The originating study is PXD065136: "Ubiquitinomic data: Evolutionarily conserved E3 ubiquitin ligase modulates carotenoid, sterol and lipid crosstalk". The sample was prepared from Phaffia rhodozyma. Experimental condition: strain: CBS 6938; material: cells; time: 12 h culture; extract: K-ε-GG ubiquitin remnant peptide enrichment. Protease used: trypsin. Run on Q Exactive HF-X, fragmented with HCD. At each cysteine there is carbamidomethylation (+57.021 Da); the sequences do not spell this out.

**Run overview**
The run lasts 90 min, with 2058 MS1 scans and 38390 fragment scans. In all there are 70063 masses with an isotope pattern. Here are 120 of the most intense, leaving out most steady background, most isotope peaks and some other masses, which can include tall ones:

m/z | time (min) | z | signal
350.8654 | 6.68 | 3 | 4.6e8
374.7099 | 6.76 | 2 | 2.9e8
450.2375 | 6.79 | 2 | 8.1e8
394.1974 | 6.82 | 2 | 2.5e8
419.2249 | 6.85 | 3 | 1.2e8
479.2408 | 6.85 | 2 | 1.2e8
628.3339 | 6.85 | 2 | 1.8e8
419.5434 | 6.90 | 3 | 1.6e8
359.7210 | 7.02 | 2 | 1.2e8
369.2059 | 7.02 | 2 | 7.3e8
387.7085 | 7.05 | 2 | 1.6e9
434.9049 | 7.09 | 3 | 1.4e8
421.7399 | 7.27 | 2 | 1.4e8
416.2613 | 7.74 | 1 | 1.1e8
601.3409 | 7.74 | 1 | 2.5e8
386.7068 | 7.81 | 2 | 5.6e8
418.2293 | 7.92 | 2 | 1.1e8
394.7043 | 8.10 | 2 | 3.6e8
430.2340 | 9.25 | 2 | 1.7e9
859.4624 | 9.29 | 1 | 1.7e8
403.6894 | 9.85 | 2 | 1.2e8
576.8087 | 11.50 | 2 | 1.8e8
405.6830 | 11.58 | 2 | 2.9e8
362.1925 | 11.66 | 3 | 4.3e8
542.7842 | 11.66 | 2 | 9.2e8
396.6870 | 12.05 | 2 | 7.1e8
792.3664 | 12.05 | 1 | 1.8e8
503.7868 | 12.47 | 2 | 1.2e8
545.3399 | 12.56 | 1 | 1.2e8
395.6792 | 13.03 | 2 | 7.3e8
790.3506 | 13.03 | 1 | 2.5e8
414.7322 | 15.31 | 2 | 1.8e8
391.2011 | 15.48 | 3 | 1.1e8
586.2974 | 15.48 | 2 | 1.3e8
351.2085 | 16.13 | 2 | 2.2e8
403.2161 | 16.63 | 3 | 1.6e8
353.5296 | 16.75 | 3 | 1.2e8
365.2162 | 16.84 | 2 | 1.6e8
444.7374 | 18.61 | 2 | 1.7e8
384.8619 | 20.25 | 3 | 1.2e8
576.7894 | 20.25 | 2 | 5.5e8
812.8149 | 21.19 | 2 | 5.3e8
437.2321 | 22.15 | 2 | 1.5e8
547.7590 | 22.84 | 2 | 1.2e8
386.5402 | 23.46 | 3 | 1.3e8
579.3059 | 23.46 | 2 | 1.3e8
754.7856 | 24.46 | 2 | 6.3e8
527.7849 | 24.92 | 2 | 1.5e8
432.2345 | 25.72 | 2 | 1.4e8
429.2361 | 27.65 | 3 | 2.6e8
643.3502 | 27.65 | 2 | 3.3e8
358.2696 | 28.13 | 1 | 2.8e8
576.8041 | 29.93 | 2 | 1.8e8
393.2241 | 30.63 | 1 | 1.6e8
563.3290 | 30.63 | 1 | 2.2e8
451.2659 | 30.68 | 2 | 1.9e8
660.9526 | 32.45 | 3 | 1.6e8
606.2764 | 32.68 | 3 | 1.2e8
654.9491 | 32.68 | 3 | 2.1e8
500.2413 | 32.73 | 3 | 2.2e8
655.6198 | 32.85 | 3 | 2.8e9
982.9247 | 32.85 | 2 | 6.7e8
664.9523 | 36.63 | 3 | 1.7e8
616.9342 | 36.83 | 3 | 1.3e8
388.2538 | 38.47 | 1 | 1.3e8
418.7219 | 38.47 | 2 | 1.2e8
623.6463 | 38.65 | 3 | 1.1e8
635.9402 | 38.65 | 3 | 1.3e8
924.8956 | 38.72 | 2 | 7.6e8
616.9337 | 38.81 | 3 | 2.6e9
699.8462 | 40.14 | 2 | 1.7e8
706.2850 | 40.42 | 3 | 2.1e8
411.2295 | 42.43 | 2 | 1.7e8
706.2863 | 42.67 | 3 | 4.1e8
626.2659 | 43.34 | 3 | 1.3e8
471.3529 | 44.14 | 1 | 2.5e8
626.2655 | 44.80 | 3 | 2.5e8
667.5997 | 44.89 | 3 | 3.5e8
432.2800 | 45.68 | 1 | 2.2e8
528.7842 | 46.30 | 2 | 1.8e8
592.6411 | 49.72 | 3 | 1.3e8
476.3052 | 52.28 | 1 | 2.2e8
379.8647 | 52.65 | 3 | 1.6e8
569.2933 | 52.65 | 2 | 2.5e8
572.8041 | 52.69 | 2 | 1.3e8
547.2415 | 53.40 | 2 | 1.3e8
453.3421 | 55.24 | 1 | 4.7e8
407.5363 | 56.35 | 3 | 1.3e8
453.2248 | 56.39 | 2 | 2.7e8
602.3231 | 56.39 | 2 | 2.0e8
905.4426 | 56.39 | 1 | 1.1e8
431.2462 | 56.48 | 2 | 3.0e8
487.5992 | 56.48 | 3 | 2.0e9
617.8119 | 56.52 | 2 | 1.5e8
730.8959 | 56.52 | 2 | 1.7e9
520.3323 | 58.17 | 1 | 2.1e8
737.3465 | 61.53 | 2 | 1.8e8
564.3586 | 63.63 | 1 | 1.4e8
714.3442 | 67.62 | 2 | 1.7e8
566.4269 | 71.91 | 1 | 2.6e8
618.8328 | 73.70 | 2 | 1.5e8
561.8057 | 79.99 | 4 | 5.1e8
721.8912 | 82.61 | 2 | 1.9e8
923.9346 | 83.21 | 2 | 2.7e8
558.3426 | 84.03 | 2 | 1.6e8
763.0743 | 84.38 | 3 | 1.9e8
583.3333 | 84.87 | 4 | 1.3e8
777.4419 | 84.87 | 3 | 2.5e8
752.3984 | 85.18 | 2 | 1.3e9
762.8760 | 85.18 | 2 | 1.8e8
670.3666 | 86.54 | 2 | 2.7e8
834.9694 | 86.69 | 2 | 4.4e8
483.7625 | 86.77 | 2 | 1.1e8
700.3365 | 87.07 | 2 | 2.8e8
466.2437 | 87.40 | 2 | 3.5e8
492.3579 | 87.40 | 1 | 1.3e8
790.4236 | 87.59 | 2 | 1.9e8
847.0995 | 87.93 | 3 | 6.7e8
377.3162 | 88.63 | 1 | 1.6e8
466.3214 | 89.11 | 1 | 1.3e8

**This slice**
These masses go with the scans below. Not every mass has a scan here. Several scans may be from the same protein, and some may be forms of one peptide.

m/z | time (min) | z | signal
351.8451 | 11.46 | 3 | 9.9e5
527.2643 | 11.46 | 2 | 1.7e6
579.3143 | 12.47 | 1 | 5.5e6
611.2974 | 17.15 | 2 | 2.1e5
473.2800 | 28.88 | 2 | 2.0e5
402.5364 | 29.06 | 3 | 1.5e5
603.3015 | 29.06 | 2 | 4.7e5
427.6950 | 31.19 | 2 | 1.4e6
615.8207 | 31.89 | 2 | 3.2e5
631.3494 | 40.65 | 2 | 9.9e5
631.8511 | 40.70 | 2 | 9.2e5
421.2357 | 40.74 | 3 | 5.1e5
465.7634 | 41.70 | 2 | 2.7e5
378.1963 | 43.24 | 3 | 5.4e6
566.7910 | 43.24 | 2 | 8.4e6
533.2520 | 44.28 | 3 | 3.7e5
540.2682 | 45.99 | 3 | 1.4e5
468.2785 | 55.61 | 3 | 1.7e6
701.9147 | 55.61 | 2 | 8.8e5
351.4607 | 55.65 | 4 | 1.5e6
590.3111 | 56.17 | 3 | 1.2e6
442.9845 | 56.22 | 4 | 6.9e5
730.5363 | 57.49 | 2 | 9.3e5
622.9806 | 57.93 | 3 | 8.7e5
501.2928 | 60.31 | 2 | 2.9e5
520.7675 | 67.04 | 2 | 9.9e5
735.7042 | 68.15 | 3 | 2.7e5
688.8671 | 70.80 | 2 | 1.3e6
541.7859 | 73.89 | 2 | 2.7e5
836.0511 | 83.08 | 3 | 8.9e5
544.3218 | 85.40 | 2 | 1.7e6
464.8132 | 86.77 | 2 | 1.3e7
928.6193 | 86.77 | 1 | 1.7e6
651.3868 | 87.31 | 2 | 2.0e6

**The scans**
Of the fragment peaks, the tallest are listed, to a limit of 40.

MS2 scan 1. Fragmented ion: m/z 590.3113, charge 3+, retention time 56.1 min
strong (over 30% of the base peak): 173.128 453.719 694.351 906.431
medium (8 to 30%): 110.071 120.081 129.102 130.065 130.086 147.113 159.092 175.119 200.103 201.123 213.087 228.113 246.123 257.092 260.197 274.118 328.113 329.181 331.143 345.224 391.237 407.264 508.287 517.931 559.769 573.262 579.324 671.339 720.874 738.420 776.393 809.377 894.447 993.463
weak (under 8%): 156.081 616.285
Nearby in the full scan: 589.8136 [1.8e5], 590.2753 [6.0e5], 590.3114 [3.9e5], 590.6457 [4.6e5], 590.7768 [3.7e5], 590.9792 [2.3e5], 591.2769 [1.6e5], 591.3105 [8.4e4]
First choice: SLQVNHNTHSMIFLK
P(correct): 99%
Alternatives: nothing close
From: ubiquitinyl hydrolase 1 (A0A0F7SHM3, Phaffia rhodozyma)
Fragment annotation: immonium H = 110.071, immonium F = 120.081, y1-H2O = 129.102, y1-NH3 = 130.086, y1 = 147.113, a2 = 173.128, b2 = 201.123, y2 = 260.197, b3 = 329.181, y3 = 407.264, b10 2+ = 559.769, b11-H2O 2+ = 616.285, y11 2+ = 671.339, y12 2+ = 720.874, y6 = 738.420, y13-NH3 2+ = 776.393, b8 = 894.447
Further peaks fit a co-eluting peptide: WSPDDAYVAR/2 at m/z 590.28, with y1 = 175.119, b2 = 274.118, y3 = 345.224, y4 = 508.287, y5 = 579.324, y6 = 694.351, y7 = 809.377, y8 = 906.431, y9 = 993.463

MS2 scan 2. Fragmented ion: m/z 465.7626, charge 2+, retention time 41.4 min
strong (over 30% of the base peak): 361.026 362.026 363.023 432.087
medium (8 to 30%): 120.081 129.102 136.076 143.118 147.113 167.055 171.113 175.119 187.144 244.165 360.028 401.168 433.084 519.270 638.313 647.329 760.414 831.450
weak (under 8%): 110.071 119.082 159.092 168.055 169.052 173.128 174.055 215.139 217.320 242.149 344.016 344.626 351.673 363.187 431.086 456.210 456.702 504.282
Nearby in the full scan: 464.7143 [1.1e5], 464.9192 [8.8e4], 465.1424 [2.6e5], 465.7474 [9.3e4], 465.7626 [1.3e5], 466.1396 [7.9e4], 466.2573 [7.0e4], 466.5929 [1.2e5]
First choice: VAIQCLAR
P(correct): 99%
Alternatives: nothing close
From: Karyopherin (Importin) beta 3 (A0A0F7SZ58, Phaffia rhodozyma)
Fragment annotation: a2 = 143.118, b2 = 171.113, y1 = 175.119, y4 = 519.270, y5 = 647.329, y6 = 760.414, y7 = 831.450

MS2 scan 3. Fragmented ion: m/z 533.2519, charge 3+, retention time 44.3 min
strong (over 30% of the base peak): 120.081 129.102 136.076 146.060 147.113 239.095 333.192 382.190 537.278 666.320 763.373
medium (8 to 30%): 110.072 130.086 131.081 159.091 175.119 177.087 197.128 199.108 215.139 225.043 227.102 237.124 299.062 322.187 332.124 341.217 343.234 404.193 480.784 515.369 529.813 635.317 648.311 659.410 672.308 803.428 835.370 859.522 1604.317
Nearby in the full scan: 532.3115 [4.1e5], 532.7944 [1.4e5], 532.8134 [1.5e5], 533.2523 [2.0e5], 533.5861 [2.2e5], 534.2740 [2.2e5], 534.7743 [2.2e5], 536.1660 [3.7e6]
First choice: VSQHYGYPESQFR
P(correct): 99%
Alternatives: nothing close
From: ubiquitinyl hydrolase 1 (A0A0F7SHM3, Phaffia rhodozyma)
Fragment annotation: immonium H = 110.072, immonium F = 120.081, immonium Y = 136.076, y1 = 175.119, int PE-CO = 199.108, int PE = 227.102, y2 = 322.187, y6 2+ = 382.190, y4 = 537.278, y5-H2O = 648.311, y5 = 666.320, b6 = 672.308, y6 = 763.373, b7 = 835.370

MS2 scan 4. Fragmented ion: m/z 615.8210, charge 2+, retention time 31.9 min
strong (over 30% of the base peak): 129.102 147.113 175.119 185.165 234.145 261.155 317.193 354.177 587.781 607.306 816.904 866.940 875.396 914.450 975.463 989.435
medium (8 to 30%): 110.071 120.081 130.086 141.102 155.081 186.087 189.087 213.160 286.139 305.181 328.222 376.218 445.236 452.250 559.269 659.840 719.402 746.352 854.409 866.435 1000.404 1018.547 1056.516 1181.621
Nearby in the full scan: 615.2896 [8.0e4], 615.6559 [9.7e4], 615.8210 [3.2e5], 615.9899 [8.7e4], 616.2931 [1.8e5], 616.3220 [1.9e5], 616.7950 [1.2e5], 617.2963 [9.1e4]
First choice: RVPNFANDAAR
P(correct): 50%
Alternatives: nothing close
From: Karyopherin (Importin) beta 3 (A0A0F7SZ58, Phaffia rhodozyma), if the peptide is right
Fragment annotation: immonium F = 120.081, y1 = 175.119, y3 = 317.193, p-NH3 2+ = 607.306, y7-H2O = 746.352, b8 = 914.450, y9 = 975.463, b10 = 1056.516

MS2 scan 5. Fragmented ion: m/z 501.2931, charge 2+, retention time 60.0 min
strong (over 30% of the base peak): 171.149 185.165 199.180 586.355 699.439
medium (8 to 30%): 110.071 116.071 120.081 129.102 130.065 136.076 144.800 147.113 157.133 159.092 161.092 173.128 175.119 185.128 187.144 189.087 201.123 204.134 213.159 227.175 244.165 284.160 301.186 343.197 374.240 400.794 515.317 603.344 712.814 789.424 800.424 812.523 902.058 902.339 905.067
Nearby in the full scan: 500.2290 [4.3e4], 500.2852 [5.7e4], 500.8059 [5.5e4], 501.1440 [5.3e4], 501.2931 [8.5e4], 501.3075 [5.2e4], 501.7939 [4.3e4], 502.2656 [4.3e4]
First choice: VIWTGALNK
P(correct): 70%
Alternatives: nothing close
From: ubiquitinyl hydrolase 1 (A0A0F7SHM3, Phaffia rhodozyma), if the peptide is right
Fragment annotation: y1-H2O = 129.102, y1 = 147.113, immonium W = 159.092, a2 = 185.165, b2 = 213.159, int TGAL = 343.197, y3 = 374.240, y6 = 603.344, y7 = 789.424

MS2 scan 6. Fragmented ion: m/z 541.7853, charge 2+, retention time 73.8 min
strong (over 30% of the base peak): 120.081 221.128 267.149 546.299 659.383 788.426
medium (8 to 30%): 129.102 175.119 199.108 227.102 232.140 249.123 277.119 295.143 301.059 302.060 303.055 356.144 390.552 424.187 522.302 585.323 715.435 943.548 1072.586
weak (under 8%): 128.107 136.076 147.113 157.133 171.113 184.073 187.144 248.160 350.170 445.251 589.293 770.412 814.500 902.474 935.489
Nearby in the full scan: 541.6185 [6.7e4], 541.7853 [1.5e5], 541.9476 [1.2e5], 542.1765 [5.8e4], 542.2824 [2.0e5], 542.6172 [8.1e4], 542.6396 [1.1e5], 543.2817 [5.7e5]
First choice: FFEITNVGR
P(correct): 99%
Alternatives: nothing close
From: ubiquitinyl hydrolase 1 (A0A0F7SHM3, Phaffia rhodozyma)
Fragment annotation: immonium F = 120.081, y1 = 175.119, y2 = 232.140, int FE-CO = 249.123, a2 = 267.149, int FE = 277.119, b2 = 295.143, b3 = 424.187, y4 = 445.251, y5 = 546.299, y6 = 659.383, y7-H2O = 770.412, y7 = 788.426, y8 = 935.489

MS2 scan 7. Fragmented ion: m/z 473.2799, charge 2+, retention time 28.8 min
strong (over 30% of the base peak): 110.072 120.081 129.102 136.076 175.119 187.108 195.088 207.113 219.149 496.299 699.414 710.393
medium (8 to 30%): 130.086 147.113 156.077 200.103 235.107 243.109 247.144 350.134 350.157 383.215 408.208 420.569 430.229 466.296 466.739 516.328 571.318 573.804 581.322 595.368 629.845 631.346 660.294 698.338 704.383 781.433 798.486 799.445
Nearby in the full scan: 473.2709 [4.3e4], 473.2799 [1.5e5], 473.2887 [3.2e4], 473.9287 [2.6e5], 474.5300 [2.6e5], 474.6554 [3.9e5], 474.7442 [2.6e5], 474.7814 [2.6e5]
First choice: FVLRPGEK
P(correct): 98%
Alternatives: nothing close
From: ubiquitinyl hydrolase 1 (A0A0F7SHM3, Phaffia rhodozyma)
Fragment annotation: immonium F = 120.081, y1-H2O = 129.102, y1-NH3 = 130.086, y1 = 147.113, a2 = 219.149, b2 = 247.144, y4 = 430.229, b4 = 516.328, b5-H2O = 595.368, y6 = 699.414, b7-H2O = 781.433, y7 = 798.486, b7 = 799.445

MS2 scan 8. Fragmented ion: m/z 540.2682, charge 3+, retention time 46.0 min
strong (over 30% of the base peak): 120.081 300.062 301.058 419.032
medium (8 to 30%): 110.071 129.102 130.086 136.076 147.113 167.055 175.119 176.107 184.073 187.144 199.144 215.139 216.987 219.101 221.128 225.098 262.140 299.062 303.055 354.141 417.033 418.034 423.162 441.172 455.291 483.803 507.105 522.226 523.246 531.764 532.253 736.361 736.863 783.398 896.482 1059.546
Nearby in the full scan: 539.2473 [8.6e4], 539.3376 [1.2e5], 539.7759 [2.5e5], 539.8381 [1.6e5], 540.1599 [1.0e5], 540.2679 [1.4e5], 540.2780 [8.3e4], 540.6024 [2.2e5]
First choice: FTSSHYLGIDHVDK
P(correct): 90%
Alternatives: nothing close
From: ubiquitinyl hydrolase 1 (A0A0F7SHM3, Phaffia rhodozyma)
Fragment annotation: immonium H = 110.071, immonium F = 120.081, y1-H2O = 129.102, y1-NH3 = 130.086, immonium Y = 136.076, y1 = 147.113, a2 = 221.128, y2 = 262.140, y13 2+ = 736.361, y13 2+ isotope = 736.863, y7 = 783.398, y8 = 896.482, y9 = 1059.546

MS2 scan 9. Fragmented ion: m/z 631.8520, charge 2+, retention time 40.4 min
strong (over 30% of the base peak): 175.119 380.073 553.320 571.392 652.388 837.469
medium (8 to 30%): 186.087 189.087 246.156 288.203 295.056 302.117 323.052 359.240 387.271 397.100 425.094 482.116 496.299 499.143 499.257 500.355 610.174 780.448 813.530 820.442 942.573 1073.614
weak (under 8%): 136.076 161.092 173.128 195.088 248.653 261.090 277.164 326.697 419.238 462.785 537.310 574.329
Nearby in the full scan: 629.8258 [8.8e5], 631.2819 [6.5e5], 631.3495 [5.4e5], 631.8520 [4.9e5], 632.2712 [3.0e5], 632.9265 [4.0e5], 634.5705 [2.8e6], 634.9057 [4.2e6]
First choice: STMEK[+114.0429]AIVIR isolated at M+1
P(correct): 99%
Alternatives: nothing close
From: ubiquitinyl hydrolase 1 (A0A0F7SHM3, Phaffia rhodozyma)
Fragment annotation: a2 = 161.092, y1 = 175.119, b2 = 189.087, y2 = 288.203, b3-H2O = 302.117, y3 = 387.271, y7-H2O 2+ = 462.785, y4 = 500.355, y8 2+ = 537.310, y5 = 571.392, y6 = 813.530, y7 = 942.573, y8 = 1073.614

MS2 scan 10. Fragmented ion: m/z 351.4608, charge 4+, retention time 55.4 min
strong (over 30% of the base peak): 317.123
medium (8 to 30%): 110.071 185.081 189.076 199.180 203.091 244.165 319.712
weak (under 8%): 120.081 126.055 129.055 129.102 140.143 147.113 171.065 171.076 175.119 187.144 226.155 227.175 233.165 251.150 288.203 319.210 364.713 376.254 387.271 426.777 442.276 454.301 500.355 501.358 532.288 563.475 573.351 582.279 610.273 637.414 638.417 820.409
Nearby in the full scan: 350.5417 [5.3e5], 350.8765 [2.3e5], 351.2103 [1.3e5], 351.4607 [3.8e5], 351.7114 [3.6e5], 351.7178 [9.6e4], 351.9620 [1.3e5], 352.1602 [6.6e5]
First choice: ILLSTFHHPLPK
P(correct): 99%
Alternatives: nothing close
From: Karyopherin (Importin) beta 3 (A0A0F7SZ58, Phaffia rhodozyma)
Fragment annotation: immonium H = 110.071, immonium F = 120.081, y1-H2O = 129.102, y1 = 147.113, a2 = 199.180, y2-H2O = 226.155, b2 = 227.175, y2 = 244.165, y6 2+ = 364.713, y4 = 454.301, y9 2+ = 532.288

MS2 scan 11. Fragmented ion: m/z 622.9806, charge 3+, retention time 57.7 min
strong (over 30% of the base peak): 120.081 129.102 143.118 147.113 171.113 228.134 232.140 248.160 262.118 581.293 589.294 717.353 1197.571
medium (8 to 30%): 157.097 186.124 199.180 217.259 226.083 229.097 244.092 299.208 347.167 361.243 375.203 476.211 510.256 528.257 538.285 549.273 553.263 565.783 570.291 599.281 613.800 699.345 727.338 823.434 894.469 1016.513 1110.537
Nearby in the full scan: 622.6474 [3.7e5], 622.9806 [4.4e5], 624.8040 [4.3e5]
First choice: VAGVENVSSEAK[+114.0429]ASFEK isolated at M+1
P(correct): 99%
Alternatives: nothing close
From: Karyopherin (Importin) beta 3 (A0A0F7SZ58, Phaffia rhodozyma)
Fragment annotation: immonium F = 120.081, y1-H2O = 129.102, a2 = 143.118, y1 = 147.113, int GV = 157.097, b2 = 171.113, int EN-H2O = 226.083, b3 = 228.134, int EN = 244.092, y4 = 510.256, b6-NH3 = 553.263, b6 = 570.291, y5 = 581.293, y6 = 823.434, y7 = 894.469, y9 = 1110.537, y10 = 1197.571

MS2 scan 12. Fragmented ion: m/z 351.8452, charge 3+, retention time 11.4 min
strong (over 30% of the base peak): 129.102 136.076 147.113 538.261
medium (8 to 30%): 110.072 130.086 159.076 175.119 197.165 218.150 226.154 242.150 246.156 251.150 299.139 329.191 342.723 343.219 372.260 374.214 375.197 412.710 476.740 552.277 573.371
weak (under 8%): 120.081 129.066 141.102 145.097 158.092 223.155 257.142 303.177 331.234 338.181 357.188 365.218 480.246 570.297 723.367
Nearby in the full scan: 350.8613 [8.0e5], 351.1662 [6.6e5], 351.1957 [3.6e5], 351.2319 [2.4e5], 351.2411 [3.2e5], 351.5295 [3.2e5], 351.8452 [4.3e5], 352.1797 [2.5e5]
First choice: TGATDKDFAK
P(correct): 99%
Alternatives: nothing close
From: ubiquitinyl hydrolase 1 (A0A0F7SHM3, Phaffia rhodozyma)
Fragment annotation: immonium F = 120.081, y1-H2O = 129.102, y1-NH3 = 130.086, y1 = 147.113, b2 = 159.076, y2 = 218.150, y3 = 365.218, y7 2+ = 412.710, y9 2+ = 476.740, y4 = 480.246, y6 = 723.367

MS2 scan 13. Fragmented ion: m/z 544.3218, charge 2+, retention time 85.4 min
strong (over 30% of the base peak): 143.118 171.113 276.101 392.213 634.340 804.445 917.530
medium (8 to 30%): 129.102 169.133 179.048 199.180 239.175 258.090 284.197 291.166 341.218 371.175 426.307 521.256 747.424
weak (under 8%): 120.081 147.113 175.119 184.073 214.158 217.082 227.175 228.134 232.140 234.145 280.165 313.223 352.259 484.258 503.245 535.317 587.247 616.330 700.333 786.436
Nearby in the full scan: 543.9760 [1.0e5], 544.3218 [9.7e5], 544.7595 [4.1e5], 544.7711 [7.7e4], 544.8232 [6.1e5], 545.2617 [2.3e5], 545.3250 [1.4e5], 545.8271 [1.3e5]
First choice: GLLGLLETGSK
P(correct): 99%
Alternatives: nothing close
From: Karyopherin (Importin) beta 3 (A0A0F7SZ58, Phaffia rhodozyma)
Fragment annotation: y1-H2O = 129.102, a2 = 143.118, y1 = 147.113, b2 = 171.113, int LL-CO = 199.180, int LL = 227.175, y2 = 234.145, b3 = 284.197, y3 = 291.166, a4 = 313.223, b4 = 341.218, y4 = 392.213, y5-H2O = 503.245, y5 = 521.256, p-H2O 2+ = 535.317, y6-H2O = 616.330, y6 = 634.340, y7 = 747.424, y8-H2O = 786.436, y8 = 804.445, y9 = 917.530

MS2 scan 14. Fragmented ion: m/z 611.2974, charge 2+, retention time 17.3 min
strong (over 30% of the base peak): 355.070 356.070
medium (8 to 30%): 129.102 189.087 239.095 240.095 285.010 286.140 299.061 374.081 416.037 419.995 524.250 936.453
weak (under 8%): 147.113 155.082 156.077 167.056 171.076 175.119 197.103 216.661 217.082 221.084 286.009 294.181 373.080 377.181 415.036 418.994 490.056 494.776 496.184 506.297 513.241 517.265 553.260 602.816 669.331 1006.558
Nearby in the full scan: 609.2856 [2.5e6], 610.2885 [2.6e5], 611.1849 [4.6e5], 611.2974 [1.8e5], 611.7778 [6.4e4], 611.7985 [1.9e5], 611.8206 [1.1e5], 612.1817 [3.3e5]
First choice: DTM[+15.9949]VK[+114.0429]LNDR
P(correct): 90%
Alternatives: nothing close
From: ubiquitinyl hydrolase 1 (A0A0F7SHM3, Phaffia rhodozyma)
Fragment annotation: y1 = 175.119, a2 = 189.087, b2 = 217.082, y4 = 517.265, b8 2+ = 524.250

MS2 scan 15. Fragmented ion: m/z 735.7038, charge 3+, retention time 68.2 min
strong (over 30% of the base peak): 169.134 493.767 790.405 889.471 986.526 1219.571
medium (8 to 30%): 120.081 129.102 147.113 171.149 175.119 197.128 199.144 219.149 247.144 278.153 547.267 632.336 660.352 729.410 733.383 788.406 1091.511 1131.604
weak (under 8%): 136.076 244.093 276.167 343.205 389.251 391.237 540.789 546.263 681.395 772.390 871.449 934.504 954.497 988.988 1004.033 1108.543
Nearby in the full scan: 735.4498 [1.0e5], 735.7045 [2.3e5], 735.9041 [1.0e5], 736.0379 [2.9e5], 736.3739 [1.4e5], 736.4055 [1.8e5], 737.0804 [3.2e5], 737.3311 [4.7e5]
First choice: VFYHLQTSDQPVGTNELTR
P(correct): 99%
Alternatives: nothing close
From: ubiquitinyl hydrolase 1 (A0A0F7SHM3, Phaffia rhodozyma)
Fragment annotation: immonium F = 120.081, immonium Y = 136.076, int PV-CO = 169.134, y1 = 175.119, int PV = 197.128, a2 = 219.149, int DQ = 244.093, b2 = 247.144, y2 = 276.167, y3 = 389.251, y9 2+ = 493.767, b9 2+ = 546.263, b4 = 547.267, y5 = 632.336, b5 = 660.352, y6 = 733.383, y7-H2O = 772.390, b6 = 788.406, y7 = 790.405, b7-H2O = 871.449, y9 = 986.526, b9 = 1091.511, b10 = 1219.571

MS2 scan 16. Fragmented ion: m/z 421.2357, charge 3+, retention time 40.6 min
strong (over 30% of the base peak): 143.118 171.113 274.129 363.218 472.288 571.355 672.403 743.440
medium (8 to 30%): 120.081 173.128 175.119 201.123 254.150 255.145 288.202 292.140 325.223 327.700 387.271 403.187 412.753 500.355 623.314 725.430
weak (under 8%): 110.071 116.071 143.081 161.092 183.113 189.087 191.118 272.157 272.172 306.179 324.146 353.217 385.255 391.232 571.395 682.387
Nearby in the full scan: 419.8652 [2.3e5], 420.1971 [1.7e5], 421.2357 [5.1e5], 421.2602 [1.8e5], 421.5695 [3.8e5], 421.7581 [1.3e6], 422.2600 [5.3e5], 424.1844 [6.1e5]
First choice: STMEK[+114.0429]AIVIR
P(correct): 90%
Alternatives: nothing close
From: ubiquitinyl hydrolase 1 (A0A0F7SHM3, Phaffia rhodozyma)
Fragment annotation: a2 = 161.092, y1 = 175.119, b2 = 189.087, y2 = 288.202, y3 = 387.271, y4 = 500.355, y5 = 571.395

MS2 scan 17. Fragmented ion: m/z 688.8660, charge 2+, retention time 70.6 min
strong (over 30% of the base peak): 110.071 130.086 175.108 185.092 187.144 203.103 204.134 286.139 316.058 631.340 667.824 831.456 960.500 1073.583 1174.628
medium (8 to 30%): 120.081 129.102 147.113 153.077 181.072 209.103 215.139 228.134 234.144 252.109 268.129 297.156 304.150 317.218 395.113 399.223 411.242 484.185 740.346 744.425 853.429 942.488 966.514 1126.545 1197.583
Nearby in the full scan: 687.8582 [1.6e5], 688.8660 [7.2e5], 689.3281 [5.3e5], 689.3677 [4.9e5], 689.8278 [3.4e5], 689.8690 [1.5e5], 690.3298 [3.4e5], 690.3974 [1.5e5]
First choice: TTTIESLGEQIGK
P(correct): 99%
Alternatives: nothing close
From: ubiquitinyl hydrolase 1 (A0A0F7SHM3, Phaffia rhodozyma)
Fragment annotation: y1-H2O = 129.102, y1-NH3 = 130.086, y1 = 147.113, a2 = 175.108, b2-H2O = 185.092, int TI-CO = 187.144, b2 = 203.103, y2 = 204.134, int TI = 215.139, b3-H2O = 286.139, b3 = 304.150, y3 = 317.218, b4-H2O = 399.223, y6 = 631.340, y7 = 744.425, y8 = 831.456, y9-H2O = 942.488, y9 = 960.500, y10 = 1073.583, y11 = 1174.628

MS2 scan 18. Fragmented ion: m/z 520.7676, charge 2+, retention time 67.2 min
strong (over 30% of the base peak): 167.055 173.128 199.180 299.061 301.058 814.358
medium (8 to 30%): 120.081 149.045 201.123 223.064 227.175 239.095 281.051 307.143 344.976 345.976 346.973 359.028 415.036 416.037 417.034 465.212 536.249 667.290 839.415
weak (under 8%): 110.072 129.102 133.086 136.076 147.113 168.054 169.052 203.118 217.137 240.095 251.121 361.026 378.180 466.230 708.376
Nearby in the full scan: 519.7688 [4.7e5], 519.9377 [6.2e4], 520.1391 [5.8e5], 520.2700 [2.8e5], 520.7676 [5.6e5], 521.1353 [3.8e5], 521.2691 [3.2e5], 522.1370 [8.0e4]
First choice: LLFMASACK
P(correct): 99%
Alternatives: nothing close
From: Karyopherin (Importin) beta 3 (A0A0F7SZ58, Phaffia rhodozyma)
Fragment annotation: immonium F = 120.081, y1-H2O = 129.102, y1 = 147.113, a2 = 199.180, b2 = 227.175, y2 = 307.143, y3 = 378.180, y4 = 465.212, y5 = 536.249, y6 = 667.290, y7 = 814.358

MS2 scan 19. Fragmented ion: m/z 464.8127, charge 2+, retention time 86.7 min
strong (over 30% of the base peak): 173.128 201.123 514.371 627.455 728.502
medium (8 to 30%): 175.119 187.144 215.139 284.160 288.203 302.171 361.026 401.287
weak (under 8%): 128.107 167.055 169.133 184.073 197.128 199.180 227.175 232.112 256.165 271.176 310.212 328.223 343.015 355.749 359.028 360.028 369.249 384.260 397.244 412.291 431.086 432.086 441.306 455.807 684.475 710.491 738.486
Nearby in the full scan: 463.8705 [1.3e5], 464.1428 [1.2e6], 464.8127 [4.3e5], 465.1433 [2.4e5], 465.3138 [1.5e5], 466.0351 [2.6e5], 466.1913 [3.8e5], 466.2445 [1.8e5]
First choice: SLTLLLLR
P(correct): 95%
Alternatives: nothing close
From: Karyopherin (Importin) beta 3 (A0A0F7SZ58, Phaffia rhodozyma)
Fragment annotation: a2 = 173.128, y1 = 175.119, int LT-CO = 187.144, int LT-H2O = 197.128, int LL-CO = 199.180, b2 = 201.123, int LT = 215.139, int LL = 227.175, y2-NH3 = 271.176, b3-H2O = 284.160, y2 = 288.203, b3 = 302.171, int LTL-H2O = 310.212, int LTL = 328.223, y6-H2O 2+ = 355.749, y3-NH3 = 384.260, b4-H2O = 397.244, y3 = 401.287, y7-H2O 2+ = 412.291, int LTLL = 441.306, p-H2O 2+ = 455.807, y4 = 514.371, y5 = 627.455, y6-H2O = 710.491, y6 = 728.502

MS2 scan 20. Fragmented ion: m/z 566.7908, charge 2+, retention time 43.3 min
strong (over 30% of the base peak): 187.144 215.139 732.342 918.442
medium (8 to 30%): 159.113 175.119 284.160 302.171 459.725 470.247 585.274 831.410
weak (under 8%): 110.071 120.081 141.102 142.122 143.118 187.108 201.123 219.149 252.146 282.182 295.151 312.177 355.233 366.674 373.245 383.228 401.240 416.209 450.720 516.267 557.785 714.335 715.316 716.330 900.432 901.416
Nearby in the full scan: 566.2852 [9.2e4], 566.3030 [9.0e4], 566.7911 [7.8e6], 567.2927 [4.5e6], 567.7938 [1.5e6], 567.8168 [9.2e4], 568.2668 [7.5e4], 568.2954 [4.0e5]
First choice: TLSVFDSAHR
P(correct): 99%
Alternatives: nothing close
From: Karyopherin (Importin) beta 3 (A0A0F7SZ58, Phaffia rhodozyma)
Fragment annotation: immonium H = 110.071, immonium F = 120.081, int SV-CO = 159.113, y1 = 175.119, int SV = 187.108, a2 = 187.144, int LS = 201.123, b2 = 215.139, b3-H2O = 284.160, y2-NH3 = 295.151, b3 = 302.171, y2 = 312.177, y6 2+ = 366.674, a4 = 373.245, b4-H2O = 383.228, b4 = 401.240, y7 2+ = 416.209, y8-H2O 2+ = 450.720, y8 2+ = 459.725, y4 = 470.247, y9 2+ = 516.267, p-H2O 2+ = 557.785, y5 = 585.274, y6-H2O = 714.335, y6-NH3 = 715.316, y6 = 732.342, y7 = 831.410, y8-H2O = 900.432, y8-NH3 = 901.416, y8 = 918.442

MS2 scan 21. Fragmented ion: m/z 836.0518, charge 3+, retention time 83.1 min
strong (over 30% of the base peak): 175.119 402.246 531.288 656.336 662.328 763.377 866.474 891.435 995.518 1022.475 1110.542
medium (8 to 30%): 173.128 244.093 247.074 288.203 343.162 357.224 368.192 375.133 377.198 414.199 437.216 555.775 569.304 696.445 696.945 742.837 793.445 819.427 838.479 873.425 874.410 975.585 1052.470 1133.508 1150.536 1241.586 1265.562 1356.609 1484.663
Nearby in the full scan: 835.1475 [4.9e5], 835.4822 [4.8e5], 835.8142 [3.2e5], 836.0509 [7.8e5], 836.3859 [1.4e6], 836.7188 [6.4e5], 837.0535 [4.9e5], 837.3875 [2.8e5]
First choice: TVRPDSPIEDMDQMQTMENIR
P(correct): 99%
Alternatives: nothing close
From: ubiquitinyl hydrolase 1 (A0A0F7SHM3, Phaffia rhodozyma)
Fragment annotation: a2 = 173.128, y1 = 175.119, int DQ = 244.093, int DM = 247.074, y2 = 288.203, b3 = 357.224, b7-H2O 2+ = 368.192, int MDQ = 375.133, b7 2+ = 377.198, y3 = 402.246, y7-H2O 2+ = 437.216, y4 = 531.288, b10 2+ = 555.775, b5 = 569.304, b6 = 656.336, y5 = 662.328, b13 2+ = 742.837, y6 = 763.377, a8 = 838.479, b8 = 866.474, y7-H2O = 873.425, y7-NH3 = 874.410, y7 = 891.435, b9 = 995.518, y8 = 1022.475, b10 = 1110.542, y9-NH3 = 1133.508, y9 = 1150.536, b11 = 1241.586, y10 = 1265.562, b12 = 1356.609, b13 = 1484.663

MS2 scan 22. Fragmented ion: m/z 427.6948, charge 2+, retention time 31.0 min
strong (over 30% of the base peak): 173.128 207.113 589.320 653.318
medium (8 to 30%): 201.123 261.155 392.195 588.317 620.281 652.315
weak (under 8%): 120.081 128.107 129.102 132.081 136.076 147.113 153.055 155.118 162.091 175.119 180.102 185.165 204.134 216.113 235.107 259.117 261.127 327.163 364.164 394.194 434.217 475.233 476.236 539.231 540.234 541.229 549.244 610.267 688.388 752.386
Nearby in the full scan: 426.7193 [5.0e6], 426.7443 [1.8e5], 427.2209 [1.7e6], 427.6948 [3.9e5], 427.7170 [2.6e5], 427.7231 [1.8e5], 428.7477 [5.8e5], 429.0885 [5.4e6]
First choice: SFADCVR
P(correct): 98%
Alternatives: nothing close
From: Karyopherin (Importin) beta 3 (A0A0F7SZ58, Phaffia rhodozyma)
Fragment annotation: immonium F = 120.081, y1 = 175.119, a2 = 207.113, b2 = 235.107, y3 = 434.217, y4 = 549.244, y5 = 620.281
Further peaks fit a co-eluting peptide: TVLM[+15.9949]MGGK/2 at m/z 426.72, with y1 = 147.113, b2 = 201.123, y2 = 204.134, y3 = 261.155, y4 = 392.195, y5 = 539.231, y6 = 652.315

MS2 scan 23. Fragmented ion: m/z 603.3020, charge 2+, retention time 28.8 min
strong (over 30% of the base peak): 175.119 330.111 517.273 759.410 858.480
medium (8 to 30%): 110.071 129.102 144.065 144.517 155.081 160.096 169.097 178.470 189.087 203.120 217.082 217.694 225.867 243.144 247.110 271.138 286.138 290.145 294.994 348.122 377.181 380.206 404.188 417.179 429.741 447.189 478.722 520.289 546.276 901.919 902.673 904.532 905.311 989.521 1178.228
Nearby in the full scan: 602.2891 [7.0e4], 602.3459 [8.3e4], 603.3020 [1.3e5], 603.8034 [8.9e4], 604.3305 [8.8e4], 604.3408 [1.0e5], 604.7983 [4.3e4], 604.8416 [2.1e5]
Against scan 14, the neutral mass is about 15.99 Da lighter. The peaks in common include scan 14's b2, y1 and y4.
First choice: DTMVK[+114.0429]LNDR
P(correct): 99%
Alternatives: nothing close
From: ubiquitinyl hydrolase 1 (A0A0F7SHM3, Phaffia rhodozyma)
Fragment annotation: y1 = 175.119, a2 = 189.087, b2 = 217.082, y2 = 290.145, b3-H2O = 330.111, b3 = 348.122, y5 2+ = 380.206, y3 = 404.188, y6 2+ = 429.741, b4 = 447.189, y4 = 517.273, y5 = 759.410, y6 = 858.480, y7 = 989.521

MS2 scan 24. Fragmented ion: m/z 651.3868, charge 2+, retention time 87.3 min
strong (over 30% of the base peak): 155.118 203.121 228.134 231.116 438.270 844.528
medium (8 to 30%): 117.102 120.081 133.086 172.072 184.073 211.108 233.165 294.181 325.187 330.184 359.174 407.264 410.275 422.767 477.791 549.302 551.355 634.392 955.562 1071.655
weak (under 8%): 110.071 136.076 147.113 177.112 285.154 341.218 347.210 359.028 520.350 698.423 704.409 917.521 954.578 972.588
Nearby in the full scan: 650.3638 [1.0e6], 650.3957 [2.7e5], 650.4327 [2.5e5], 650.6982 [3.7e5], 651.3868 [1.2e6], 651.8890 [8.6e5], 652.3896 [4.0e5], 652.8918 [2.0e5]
First choice: VMVQPINIIFK
P(correct): 99%
Alternatives: nothing close
From: Small nuclear ribonucleoprotein E (A0A0F7SFL6, Phaffia rhodozyma)
Fragment annotation: immonium F = 120.081, y1 = 147.113, a2 = 203.121, int VQ = 228.134, b2 = 231.116, y2 = 294.181, int VQP = 325.187, b3 = 330.184, int INI = 341.218, int MVQ = 359.174, y3 = 407.264, y7 2+ = 422.767, int VQPI = 438.270, y4 = 520.350, int PINII = 551.355, y5 = 634.392, int PINIIF = 698.423, y7 = 844.528, y8-NH3 = 955.562, y8 = 972.588, y9 = 1071.655

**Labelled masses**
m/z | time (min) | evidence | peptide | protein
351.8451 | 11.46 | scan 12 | TGATDKDFAK | ubiquitinyl hydrolase 1 (A0A0F7SHM3)
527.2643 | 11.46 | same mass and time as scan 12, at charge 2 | TGATDKDFAK | ubiquitinyl hydrolase 1 (A0A0F7SHM3)
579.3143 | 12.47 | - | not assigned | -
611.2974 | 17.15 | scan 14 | DTM[+15.9949]VK[+114.0429]LNDR | ubiquitinyl hydrolase 1 (A0A0F7SHM3)
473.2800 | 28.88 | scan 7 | FVLRPGEK | ubiquitinyl hydrolase 1 (A0A0F7SHM3)
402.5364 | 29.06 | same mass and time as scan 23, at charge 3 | DTMVK[+114.0429]LNDR | ubiquitinyl hydrolase 1 (A0A0F7SHM3)
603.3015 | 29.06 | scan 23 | DTMVK[+114.0429]LNDR | ubiquitinyl hydrolase 1 (A0A0F7SHM3)
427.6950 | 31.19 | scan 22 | SFADCVR | Karyopherin (Importin) beta 3 (A0A0F7SZ58)
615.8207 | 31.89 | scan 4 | RVPNFANDAAR (uncertain) | Karyopherin (Importin) beta 3 (A0A0F7SZ58), if the peptide is right
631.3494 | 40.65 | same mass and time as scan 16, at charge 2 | STMEK[+114.0429]AIVIR | ubiquitinyl hydrolase 1 (A0A0F7SHM3)
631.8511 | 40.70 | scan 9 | STMEK[+114.0429]AIVIR isolated at M+1 | ubiquitinyl hydrolase 1 (A0A0F7SHM3)
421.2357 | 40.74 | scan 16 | STMEK[+114.0429]AIVIR | ubiquitinyl hydrolase 1 (A0A0F7SHM3)
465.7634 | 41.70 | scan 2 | VAIQCLAR | Karyopherin (Importin) beta 3 (A0A0F7SZ58)
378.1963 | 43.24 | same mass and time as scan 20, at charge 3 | TLSVFDSAHR | Karyopherin (Importin) beta 3 (A0A0F7SZ58)
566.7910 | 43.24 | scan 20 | TLSVFDSAHR | Karyopherin (Importin) beta 3 (A0A0F7SZ58)
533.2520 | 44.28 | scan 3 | VSQHYGYPESQFR | ubiquitinyl hydrolase 1 (A0A0F7SHM3)
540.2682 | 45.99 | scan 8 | FTSSHYLGIDHVDK | ubiquitinyl hydrolase 1 (A0A0F7SHM3)
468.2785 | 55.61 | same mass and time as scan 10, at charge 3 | ILLSTFHHPLPK | Karyopherin (Importin) beta 3 (A0A0F7SZ58)
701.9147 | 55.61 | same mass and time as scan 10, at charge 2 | ILLSTFHHPLPK | Karyopherin (Importin) beta 3 (A0A0F7SZ58)
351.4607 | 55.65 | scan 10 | ILLSTFHHPLPK | Karyopherin (Importin) beta 3 (A0A0F7SZ58)
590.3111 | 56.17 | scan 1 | SLQVNHNTHSMIFLK | ubiquitinyl hydrolase 1 (A0A0F7SHM3)
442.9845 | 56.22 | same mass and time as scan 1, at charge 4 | SLQVNHNTHSMIFLK | ubiquitinyl hydrolase 1 (A0A0F7SHM3)
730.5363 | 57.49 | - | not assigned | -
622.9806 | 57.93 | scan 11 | VAGVENVSSEAK[+114.0429]ASFEK isolated at M+1 | Karyopherin (Importin) beta 3 (A0A0F7SZ58)
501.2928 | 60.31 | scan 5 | VIWTGALNK (uncertain) | ubiquitinyl hydrolase 1 (A0A0F7SHM3), if the peptide is right
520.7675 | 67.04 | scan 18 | LLFMASACK | Karyopherin (Importin) beta 3 (A0A0F7SZ58)
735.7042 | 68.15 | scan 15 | VFYHLQTSDQPVGTNELTR | ubiquitinyl hydrolase 1 (A0A0F7SHM3)
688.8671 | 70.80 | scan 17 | TTTIESLGEQIGK | ubiquitinyl hydrolase 1 (A0A0F7SHM3)
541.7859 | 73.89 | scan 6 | FFEITNVGR | ubiquitinyl hydrolase 1 (A0A0F7SHM3)
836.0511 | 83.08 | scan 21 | TVRPDSPIEDMDQMQTMENIR | ubiquitinyl hydrolase 1 (A0A0F7SHM3)
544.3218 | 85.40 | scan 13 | GLLGLLETGSK | Karyopherin (Importin) beta 3 (A0A0F7SZ58)
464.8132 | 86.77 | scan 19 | SLTLLLLR | Karyopherin (Importin) beta 3 (A0A0F7SZ58)
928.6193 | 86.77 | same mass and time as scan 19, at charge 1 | SLTLLLLR | Karyopherin (Importin) beta 3 (A0A0F7SZ58)
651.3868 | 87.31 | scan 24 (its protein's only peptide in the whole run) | VMVQPINIIFK | Small nuclear ribonucleoprotein E (A0A0F7SFL6) (rests on one peptide)

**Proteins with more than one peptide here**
- Scans 1, 3, 6, 7, 8, 9, 12, 14, 15, 16, 17, 21 and 23: 11 peptides of ubiquitinyl hydrolase 1 (A0A0F7SHM3, Phaffia rhodozyma). These scans cover residues 258-276, 411-419, 621-633, 644-664, 687-701, 930-942, 956-964, 1023-1030, 1042-1051, 1081-1094 and 1101-1110 of its 1110 residues. Scan 5 may belong here too.
- Scans 2, 10, 11, 13, 18, 19, 20 and 22: 8 peptides of Karyopherin (Importin) beta 3 (A0A0F7SZ58, Phaffia rhodozyma). These scans cover residues 60-67, 321-328, 463-474, 506-516, 781-804 and 852-870 of its 886 residues. Scan 4 may belong here too.